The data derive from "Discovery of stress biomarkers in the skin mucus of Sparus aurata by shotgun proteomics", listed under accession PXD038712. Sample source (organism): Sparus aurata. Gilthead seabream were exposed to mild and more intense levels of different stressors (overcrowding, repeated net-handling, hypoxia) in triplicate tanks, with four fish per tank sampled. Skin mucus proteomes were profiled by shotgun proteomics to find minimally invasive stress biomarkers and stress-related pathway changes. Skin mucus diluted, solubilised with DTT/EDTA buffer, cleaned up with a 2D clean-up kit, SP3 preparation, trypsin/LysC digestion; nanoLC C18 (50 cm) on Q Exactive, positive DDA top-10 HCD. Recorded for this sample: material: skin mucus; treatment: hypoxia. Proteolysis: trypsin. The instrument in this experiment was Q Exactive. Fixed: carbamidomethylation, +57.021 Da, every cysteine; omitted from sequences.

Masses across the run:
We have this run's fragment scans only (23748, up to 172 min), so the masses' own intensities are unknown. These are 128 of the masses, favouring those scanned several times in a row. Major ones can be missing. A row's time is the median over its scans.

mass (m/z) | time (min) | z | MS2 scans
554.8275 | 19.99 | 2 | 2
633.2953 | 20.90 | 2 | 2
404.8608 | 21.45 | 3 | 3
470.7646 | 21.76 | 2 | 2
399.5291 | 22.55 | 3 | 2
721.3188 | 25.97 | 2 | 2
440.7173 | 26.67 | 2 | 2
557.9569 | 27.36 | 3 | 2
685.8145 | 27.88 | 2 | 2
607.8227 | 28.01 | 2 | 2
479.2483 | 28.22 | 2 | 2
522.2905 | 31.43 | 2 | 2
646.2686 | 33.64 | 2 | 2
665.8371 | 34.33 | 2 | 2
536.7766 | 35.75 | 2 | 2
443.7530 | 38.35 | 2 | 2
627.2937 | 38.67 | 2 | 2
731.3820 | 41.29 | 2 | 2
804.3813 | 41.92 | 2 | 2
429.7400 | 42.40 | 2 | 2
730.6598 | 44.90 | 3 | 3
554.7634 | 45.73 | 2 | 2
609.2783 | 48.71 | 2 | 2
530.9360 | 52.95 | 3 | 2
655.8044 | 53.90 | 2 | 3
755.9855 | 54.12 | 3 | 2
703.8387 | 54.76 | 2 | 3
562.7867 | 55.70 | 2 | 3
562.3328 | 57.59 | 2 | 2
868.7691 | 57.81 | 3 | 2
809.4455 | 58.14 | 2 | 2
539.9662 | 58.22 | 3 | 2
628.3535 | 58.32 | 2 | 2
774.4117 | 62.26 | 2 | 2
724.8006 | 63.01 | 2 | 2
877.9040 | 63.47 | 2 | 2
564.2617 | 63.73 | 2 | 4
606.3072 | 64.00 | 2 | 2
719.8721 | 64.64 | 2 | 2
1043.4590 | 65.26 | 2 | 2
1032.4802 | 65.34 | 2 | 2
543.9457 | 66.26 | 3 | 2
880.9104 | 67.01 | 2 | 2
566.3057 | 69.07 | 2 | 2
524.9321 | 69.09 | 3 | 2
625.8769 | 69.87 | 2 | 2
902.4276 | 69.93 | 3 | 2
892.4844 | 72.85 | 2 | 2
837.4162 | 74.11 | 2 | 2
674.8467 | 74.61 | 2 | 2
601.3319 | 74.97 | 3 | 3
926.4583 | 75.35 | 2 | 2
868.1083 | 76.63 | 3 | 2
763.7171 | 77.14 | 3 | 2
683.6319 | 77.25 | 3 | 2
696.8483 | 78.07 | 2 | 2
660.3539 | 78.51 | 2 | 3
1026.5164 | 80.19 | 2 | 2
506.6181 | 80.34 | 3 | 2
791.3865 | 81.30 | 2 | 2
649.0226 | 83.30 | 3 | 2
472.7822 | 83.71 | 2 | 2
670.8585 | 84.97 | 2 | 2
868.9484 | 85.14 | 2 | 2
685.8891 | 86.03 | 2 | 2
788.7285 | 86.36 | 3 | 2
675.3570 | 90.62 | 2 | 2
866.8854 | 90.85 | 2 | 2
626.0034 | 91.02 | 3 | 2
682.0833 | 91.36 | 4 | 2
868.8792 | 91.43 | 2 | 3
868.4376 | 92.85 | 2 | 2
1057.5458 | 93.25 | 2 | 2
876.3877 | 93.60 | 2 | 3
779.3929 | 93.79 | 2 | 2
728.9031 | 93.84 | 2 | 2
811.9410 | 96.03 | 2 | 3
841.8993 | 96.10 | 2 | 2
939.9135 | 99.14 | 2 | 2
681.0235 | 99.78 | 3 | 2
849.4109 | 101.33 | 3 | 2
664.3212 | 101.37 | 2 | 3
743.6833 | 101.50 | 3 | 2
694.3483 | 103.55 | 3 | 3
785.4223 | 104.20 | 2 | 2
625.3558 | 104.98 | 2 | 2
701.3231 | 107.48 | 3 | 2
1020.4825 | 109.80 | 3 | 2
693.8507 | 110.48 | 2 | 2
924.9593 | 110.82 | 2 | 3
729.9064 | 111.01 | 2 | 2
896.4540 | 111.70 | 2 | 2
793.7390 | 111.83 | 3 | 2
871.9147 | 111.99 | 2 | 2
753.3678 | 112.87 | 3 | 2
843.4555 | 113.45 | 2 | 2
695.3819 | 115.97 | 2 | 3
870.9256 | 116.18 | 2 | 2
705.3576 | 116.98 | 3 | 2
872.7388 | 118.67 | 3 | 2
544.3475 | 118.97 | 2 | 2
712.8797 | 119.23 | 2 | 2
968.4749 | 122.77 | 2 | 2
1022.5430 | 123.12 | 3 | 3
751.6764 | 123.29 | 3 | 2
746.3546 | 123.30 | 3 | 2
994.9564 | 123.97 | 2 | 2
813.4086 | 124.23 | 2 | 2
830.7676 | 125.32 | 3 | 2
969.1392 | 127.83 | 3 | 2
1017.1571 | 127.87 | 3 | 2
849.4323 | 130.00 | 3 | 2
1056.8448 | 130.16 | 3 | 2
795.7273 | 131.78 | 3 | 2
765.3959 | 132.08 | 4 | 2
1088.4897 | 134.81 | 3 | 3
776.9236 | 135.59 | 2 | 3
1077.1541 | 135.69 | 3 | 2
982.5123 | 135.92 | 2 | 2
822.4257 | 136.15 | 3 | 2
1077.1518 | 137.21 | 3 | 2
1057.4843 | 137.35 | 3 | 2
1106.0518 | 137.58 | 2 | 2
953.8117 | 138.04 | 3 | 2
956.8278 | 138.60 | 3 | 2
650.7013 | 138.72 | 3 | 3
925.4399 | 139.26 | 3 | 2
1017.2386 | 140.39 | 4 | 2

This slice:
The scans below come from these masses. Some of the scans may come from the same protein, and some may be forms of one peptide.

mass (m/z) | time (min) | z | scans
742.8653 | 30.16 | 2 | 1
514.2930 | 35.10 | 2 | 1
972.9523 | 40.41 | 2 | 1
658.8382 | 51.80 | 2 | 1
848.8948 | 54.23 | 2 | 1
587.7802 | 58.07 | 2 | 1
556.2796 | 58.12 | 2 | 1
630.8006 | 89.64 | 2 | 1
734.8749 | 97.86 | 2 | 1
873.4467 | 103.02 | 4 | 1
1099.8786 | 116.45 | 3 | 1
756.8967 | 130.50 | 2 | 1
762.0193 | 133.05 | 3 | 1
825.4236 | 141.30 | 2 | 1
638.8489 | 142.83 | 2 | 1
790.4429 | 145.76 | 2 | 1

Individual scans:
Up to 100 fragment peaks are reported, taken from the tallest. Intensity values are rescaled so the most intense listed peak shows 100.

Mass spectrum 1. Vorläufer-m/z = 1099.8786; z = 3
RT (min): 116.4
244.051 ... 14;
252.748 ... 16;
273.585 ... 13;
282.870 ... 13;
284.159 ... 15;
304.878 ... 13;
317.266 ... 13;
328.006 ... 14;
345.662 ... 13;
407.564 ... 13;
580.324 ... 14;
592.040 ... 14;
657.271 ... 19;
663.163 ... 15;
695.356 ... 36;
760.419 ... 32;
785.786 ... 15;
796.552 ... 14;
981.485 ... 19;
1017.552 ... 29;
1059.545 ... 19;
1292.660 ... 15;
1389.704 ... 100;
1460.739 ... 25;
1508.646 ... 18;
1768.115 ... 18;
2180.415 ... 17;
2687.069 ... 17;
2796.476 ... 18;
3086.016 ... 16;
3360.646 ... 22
Matched peaks:
y7: 760.419
y10 +GSL: 1017.552
y13 +GSM: 1292.660
y14 +P: 1389.704
y14++: 695.356
y15 +A: 1460.739
b3 +PSV: 284.159
b10: 981.485
Proposed peptides: {"PSVMNANGPLQSVSPDVGSAPGSMGSLGQSEVLK": "low, 60%", "something else": "low, 40%"}
Source protein: Cell cycle associated protein 1b (CAPRIN1, A0A671X5Q8), if the peptide is right

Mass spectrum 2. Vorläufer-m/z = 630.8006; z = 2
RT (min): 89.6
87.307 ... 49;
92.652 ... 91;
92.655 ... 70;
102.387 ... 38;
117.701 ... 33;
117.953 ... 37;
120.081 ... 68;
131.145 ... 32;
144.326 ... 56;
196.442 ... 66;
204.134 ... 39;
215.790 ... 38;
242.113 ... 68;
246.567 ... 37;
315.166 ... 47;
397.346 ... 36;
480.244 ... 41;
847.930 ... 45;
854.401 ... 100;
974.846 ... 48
Matched peaks:
y2 +GK: 204.134
y4 +FE: 480.244
y7 +TCL: 854.401
y3-H2O: 315.166
b3-H2O: 242.113
immonium F: 120.081
Proposed peptides: {"GTTFTCLFEGK": "high, 90%"}
Source protein: Ig-like domain-containing protein (A0A671USN8)

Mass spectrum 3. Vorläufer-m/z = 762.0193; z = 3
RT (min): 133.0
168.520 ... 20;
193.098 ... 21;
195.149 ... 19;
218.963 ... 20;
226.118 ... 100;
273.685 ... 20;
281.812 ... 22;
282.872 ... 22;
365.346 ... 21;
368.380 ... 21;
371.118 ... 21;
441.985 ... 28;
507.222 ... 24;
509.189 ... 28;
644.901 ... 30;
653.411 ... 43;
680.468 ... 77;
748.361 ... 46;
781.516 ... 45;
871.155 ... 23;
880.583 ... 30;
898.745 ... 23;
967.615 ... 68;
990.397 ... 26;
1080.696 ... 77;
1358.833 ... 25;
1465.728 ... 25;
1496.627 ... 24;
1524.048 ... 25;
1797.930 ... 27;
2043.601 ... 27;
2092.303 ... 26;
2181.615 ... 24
Matched peaks:
y4: 507.222
y6 +LQ: 748.361
b8: 990.397
Proposed peptides: {"EEDPENLYLAAQYLQECAK": "low, 60%", "something else": "low, 40%"}
Source protein: Interferon-induced protein with tetratricopeptide repeats 1-like (LOC115590993, A0A671URK2), if the peptide is right
Probable second peptide in the scan: AFPQLSVTPPLLLK (2+, m/z 762.46): y6 680.468, y7 781.516, y8 880.583, y9 967.615, y10 1080.696

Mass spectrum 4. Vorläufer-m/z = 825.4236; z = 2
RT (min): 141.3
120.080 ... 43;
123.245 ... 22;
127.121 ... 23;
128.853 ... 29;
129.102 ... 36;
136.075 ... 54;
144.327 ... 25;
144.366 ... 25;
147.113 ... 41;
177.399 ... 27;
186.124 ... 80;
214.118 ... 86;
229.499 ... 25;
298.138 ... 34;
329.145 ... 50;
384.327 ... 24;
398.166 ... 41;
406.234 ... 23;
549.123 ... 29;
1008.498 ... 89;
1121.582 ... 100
Matched peaks: none
Proposed peptides: none found

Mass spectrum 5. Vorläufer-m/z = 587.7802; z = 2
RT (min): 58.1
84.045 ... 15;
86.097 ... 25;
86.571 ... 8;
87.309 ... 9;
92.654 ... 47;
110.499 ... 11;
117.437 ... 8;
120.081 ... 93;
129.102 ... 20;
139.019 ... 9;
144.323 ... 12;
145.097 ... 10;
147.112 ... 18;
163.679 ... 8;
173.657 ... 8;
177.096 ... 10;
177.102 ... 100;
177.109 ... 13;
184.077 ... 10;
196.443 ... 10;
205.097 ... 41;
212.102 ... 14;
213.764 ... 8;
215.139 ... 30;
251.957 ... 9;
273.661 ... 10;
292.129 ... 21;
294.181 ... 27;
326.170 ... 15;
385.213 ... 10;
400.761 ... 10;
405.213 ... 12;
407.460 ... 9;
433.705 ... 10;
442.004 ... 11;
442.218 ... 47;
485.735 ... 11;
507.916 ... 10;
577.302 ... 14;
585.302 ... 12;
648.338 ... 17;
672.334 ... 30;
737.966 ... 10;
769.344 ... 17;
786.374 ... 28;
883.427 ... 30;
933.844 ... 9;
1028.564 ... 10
Matched peaks:
y1 +K: 147.112
y2 +F: 294.181
y4 +YQ: 585.302
y5 +S: 672.334
y6 +N: 786.374
y7 +P: 883.427
y7++: 442.218
y8++ +S: 485.735
b2 +GF: 205.097
b3 +S: 292.129
y1-H2O: 129.102
y3-NH3: 405.213
y6-NH3: 769.344
y7-NH3++: 433.705
a2: 177.102
PN internal: 212.102
immonium Q-NH3: 84.045
immonium F: 120.081
Proposed peptides: {"GFSPNSYQFK": "very high, 99%"}
Source protein: Ig-like domain-containing protein (A0A671USN8)

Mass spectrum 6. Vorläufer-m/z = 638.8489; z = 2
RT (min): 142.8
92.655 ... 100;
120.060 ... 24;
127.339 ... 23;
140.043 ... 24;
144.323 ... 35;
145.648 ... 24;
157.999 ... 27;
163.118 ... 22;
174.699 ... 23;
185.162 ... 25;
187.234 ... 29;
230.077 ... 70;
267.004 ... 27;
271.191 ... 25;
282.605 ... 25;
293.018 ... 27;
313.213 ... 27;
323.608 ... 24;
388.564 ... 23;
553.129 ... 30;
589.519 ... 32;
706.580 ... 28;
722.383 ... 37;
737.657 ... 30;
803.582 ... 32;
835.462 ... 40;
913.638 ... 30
Matched peaks:
y6: 722.383
y7 +I: 835.462
b2 +DN: 230.077
Proposed peptides: {"DNVLIEIFASR": "high, 90%"}
Source protein: Annexin (ANXA3, A0A671XHX9)

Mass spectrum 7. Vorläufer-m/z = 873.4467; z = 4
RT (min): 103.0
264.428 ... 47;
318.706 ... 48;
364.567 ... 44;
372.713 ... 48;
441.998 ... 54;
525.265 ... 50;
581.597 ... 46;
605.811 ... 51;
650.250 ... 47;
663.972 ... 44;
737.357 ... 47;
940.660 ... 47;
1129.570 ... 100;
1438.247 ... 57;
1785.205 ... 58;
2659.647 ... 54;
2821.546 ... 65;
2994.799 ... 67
Matched peaks: none
Proposed peptides: no confident match

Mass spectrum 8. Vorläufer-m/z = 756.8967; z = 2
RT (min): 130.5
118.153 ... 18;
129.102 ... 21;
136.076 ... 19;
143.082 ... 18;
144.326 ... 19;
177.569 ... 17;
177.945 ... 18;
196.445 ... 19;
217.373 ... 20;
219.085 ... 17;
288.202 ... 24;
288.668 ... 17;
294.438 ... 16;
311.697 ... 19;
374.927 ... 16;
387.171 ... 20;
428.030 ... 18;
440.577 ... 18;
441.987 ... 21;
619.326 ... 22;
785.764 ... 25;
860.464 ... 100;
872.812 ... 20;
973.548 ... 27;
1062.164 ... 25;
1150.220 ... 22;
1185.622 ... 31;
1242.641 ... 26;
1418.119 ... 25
Matched peaks:
y2 +LR: 288.202
y5 +MAE: 619.326
y8 +GAI: 860.464
y9 +L: 973.548
y11 +PD: 1185.622
y12 +G: 1242.641
b2 +AA: 143.082
Proposed peptides: {"AAQGPDLGAIMAELR": "very high, 99%"}
Source protein: Keratin, type 1, gene c5 (krt1-c5, A0A671YCE0) (or a close relative)

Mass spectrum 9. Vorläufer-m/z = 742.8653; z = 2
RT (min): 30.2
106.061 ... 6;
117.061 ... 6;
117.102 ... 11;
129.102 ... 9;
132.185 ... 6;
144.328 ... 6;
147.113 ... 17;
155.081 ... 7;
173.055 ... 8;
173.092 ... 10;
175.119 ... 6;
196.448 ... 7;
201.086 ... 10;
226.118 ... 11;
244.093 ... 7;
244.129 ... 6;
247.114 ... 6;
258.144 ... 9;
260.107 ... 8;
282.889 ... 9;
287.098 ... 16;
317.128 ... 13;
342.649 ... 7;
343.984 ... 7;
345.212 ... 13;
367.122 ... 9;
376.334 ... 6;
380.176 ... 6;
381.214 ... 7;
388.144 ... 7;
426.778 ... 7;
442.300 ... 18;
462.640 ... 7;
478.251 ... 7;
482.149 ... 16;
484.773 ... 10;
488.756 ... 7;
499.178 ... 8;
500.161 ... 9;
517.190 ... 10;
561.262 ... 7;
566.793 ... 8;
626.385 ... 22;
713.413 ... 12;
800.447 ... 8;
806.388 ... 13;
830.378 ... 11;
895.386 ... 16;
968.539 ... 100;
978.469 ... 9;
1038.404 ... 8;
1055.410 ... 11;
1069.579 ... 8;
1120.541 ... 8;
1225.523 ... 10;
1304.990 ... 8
Matched peaks:
y1 +K: 147.113
y4 +PVV: 442.300
y6 +PS: 626.385
y7 +S: 713.413
y8 +S: 800.447
y10 +PA: 968.539
y10++: 484.773
y11 +T: 1069.579
b2 +DG: 173.055
b3 +N: 287.098
b5 +ET: 517.190
y1-H2O: 129.102
b5-H2O: 499.178
b5-NH3: 500.161
NE internal: 244.093
PSPV internal: 381.214
Proposed peptides: {"DGNETPASSPSPVVK": "very high, 99%"}
Source protein: Beta/gamma crystallin 'Greek key' domain-containing protein (A0A671WJC7)

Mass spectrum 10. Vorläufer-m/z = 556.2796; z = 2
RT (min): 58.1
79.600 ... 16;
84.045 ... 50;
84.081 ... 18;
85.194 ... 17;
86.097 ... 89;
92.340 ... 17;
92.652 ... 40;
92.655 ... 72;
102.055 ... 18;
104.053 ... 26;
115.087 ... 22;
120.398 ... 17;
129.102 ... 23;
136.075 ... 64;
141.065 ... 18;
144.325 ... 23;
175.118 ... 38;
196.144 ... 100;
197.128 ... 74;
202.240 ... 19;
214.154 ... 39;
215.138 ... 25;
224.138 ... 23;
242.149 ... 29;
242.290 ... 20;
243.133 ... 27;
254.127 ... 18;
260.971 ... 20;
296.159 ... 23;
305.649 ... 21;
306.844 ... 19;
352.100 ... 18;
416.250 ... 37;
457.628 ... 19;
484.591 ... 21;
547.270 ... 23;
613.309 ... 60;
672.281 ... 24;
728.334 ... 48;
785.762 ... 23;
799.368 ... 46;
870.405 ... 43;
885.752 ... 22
Matched peaks:
y1 +R: 175.118
y4 +YFQ: 613.309
y5 +D: 728.334
y6 +A: 799.368
y7 +A: 870.405
b2 +QL: 242.149
b2-H2O: 224.138
b3-NH3: 296.159
a2: 214.154
parent-H2O++: 547.270
immonium Q-NH3: 84.045
immonium L/I: 86.097
immonium Y: 136.075
Proposed peptides: {"QLAADYFQR": "very high, 99%"}
Source protein: Interferon-induced protein with tetratricopeptide repeats 1-like (LOC115590993, A0A671URK2)

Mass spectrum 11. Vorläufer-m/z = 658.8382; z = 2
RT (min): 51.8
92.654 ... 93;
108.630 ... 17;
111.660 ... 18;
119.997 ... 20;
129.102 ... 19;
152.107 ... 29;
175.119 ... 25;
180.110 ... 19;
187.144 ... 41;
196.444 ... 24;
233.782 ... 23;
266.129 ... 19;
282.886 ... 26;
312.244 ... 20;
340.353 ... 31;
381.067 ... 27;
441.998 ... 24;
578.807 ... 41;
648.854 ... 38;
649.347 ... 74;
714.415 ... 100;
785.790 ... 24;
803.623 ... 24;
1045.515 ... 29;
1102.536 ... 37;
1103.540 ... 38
Matched peaks:
y1 +R: 175.119
y6: 714.415
y9 +DDT: 1045.515
y10 +G: 1102.536
a2: 187.144
y10 M+1: 1103.540
Proposed peptides: {"LTGDDTPEVLTR": "high, 90%"}
Source protein: GPALPP motifs-containing protein 1 (GPALPP1, A0A671XUU6)

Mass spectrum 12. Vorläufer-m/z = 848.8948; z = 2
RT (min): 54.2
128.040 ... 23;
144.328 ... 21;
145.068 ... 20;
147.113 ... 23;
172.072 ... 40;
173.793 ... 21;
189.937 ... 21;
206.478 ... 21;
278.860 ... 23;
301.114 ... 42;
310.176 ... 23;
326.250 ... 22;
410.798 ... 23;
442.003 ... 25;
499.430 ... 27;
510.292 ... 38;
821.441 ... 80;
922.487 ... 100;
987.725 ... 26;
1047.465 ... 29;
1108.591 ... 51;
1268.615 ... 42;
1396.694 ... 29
Matched peaks:
y1 +K: 147.113
y2 +Y: 310.176
y4 +TV: 510.292
y7 +PDV: 821.441
y8 +T: 922.487
y10 +SV: 1108.591
y11 +C: 1268.615
b2 +NG: 172.072
b3 +E: 301.114
Proposed peptides: {"NGEQCSVTPDVTVYK": "very high, 99%"}
Source protein: Ig-like domain-containing protein (A0A671WZL5)

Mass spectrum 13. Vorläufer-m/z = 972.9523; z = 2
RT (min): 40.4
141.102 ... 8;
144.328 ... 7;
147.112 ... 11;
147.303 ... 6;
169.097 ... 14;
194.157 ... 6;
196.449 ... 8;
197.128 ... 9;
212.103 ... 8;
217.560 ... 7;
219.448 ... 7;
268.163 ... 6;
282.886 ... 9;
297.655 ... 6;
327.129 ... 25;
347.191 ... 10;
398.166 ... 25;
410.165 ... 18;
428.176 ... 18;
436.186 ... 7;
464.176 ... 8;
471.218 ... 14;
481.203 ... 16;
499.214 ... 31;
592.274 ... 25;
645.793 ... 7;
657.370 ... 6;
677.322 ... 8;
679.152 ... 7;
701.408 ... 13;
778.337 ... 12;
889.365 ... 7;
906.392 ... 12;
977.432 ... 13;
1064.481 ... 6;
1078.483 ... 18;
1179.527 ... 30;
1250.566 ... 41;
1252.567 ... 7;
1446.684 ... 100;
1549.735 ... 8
Matched peaks:
y1 +K: 147.112
y3 +AE: 347.191
y5 +NM: 592.274
y7 +AD: 778.337
y8 +Q: 906.392
y9 +A: 977.432
y10 +T: 1078.483
y11 +T: 1179.527
y12 +A: 1250.566
y14 +PV: 1446.684
b2 +AP: 169.097
b4 +ND: 398.166
b5 +T: 499.214
y8-NH3: 889.365
b5-H2O: 481.203
b7-H2O: 677.322
a2: 141.102
a5: 471.218
PV internal: 197.128
PN internal: 212.103
PVA internal: 268.163
PND internal: 327.129
PNDT internal: 428.176
Proposed peptides: {"APNDTPVATTAQADNMAEK": "very high, 99%"}
Source protein: Beta/gamma crystallin 'Greek key' domain-containing protein (A0A671WJC7)

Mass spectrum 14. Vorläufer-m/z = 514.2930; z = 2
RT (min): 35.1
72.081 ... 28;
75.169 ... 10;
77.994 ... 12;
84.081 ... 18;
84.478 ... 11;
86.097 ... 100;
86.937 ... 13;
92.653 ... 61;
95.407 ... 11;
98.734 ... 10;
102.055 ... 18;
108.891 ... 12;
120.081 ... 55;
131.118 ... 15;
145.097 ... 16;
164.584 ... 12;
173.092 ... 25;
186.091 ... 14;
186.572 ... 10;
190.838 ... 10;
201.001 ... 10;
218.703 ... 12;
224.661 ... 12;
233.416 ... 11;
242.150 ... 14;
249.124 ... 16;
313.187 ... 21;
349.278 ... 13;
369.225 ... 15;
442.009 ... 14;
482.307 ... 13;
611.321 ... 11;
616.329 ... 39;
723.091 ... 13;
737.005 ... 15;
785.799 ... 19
Matched peaks:
y6: 616.329
b2 +IQ: 242.150
b3 +A: 313.187
immonium V: 72.081
immonium K-NH3: 84.081
immonium L/I: 86.097
Proposed peptides: {"IQAVPIGDSK": "high, 90%"}
Source protein: Plectin (pleca, A0A671YRC3)

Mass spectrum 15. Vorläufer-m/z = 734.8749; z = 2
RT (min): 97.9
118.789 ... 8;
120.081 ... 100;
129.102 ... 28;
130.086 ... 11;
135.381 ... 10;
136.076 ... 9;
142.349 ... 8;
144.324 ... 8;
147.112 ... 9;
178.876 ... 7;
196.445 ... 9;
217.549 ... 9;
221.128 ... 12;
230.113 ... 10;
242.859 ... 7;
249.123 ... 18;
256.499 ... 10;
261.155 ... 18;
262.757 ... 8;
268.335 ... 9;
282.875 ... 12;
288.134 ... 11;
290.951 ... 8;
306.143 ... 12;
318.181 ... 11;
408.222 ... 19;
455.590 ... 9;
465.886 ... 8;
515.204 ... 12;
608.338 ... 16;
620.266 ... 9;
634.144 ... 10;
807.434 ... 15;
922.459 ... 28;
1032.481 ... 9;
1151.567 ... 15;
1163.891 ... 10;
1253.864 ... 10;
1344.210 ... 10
Matched peaks:
y1 +K: 147.112
y2 +N: 261.155
y3 +F: 408.222
y5 +SL: 608.338
y7 +AQ: 807.434
y8 +D: 922.459
y10 +TQ: 1151.567
b3 +LGF: 318.181
y1-H2O: 129.102
y1-NH3: 130.086
FT-CO internal: 221.128
TQ internal: 230.113
FT internal: 249.123
GFT-H2O internal: 288.134
GFT internal: 306.143
immonium F: 120.081
Proposed peptides: {"LGFTQDAQSLFNK": "very high, 99%"}
Source protein: Interferon-induced protein with tetratricopeptide repeats 1-like (LOC115590993, A0A671URK2)

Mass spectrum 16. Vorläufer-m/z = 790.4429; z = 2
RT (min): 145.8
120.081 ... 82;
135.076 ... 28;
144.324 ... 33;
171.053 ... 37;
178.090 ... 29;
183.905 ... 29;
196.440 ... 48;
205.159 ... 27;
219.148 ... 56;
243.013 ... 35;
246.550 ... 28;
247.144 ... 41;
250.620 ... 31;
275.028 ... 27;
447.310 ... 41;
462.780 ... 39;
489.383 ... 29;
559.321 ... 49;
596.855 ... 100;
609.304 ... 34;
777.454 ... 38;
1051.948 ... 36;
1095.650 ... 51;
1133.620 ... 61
Matched peaks:
y7: 777.454
y10 +EQV: 1133.620
b2 +VF: 247.144
a2: 219.148
immonium F: 120.081
Proposed peptides: {"VFSIEQVTAMLLTK": "low, 60%", "something else": "low, 40%"}
Source protein: Heat shock protein 4b (HSPA4, A0A671WZR4), if the peptide is right

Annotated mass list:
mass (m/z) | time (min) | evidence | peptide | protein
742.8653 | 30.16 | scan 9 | DGNETPASSPSPVVK | Beta/gamma crystallin 'Greek key' domain-containing protein (A0A671WJC7)
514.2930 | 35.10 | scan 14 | IQAVPIGDSK | pleca
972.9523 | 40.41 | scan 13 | APNDTPVATTAQADNMAEK | Beta/gamma crystallin 'Greek key' domain-containing protein (A0A671WJC7)
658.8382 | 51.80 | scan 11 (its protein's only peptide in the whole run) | LTGDDTPEVLTR | GPALPP1 (rests on one peptide)
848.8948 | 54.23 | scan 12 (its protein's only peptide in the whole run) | NGEQCSVTPDVTVYK | Ig-like domain-containing protein (A0A671WZL5) (rests on one peptide)
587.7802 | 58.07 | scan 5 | GFSPNSYQFK | Ig-like domain-containing protein (A0A671USN8)
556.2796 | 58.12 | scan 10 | QLAADYFQR | Interferon-induced protein with tetratricopeptide repeats 1-like (A0A671URK2)
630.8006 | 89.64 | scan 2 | GTTFTCLFEGK | Ig-like domain-containing protein (A0A671USN8)
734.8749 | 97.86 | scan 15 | LGFTQDAQSLFNK | Interferon-induced protein with tetratricopeptide repeats 1-like (A0A671URK2)
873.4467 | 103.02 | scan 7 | no label | -
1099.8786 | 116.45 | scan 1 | PSVMNANGPLQSVSPDVGSAPGSMGSLGQSEVLK (uncertain) | CAPRIN1, if the peptide is right
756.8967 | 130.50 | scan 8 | AAQGPDLGAIMAELR | krt1-c5 (or a close relative)
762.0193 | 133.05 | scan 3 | EEDPENLYLAAQYLQECAK (uncertain) | Interferon-induced protein with tetratricopeptide repeats 1-like (A0A671URK2), if the peptide is right
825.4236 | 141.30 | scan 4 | no label | -
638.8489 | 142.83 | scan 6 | DNVLIEIFASR | ANXA3
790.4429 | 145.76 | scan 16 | VFSIEQVTAMLLTK (uncertain) | HSPA4, if the peptide is right

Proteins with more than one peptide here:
- Scans 2 and 5: 2 peptides of Ig-like domain-containing protein (A0A671USN8). These scans cover residues 266-275 and 321-331 of its 582 residues.
- Scans 9 and 13: 2 peptides of Beta/gamma crystallin 'Greek key' domain-containing protein (A0A671WJC7). These scans cover residues 250-264 and 535-553 of its 1578 residues.
- Scans 10 and 15: 2 peptides of Interferon-induced protein with tetratricopeptide repeats 1-like (LOC115590993, A0A671URK2). These scans cover residues 62-74 and 156-164 of its 436 residues. Scan 3 may belong here too.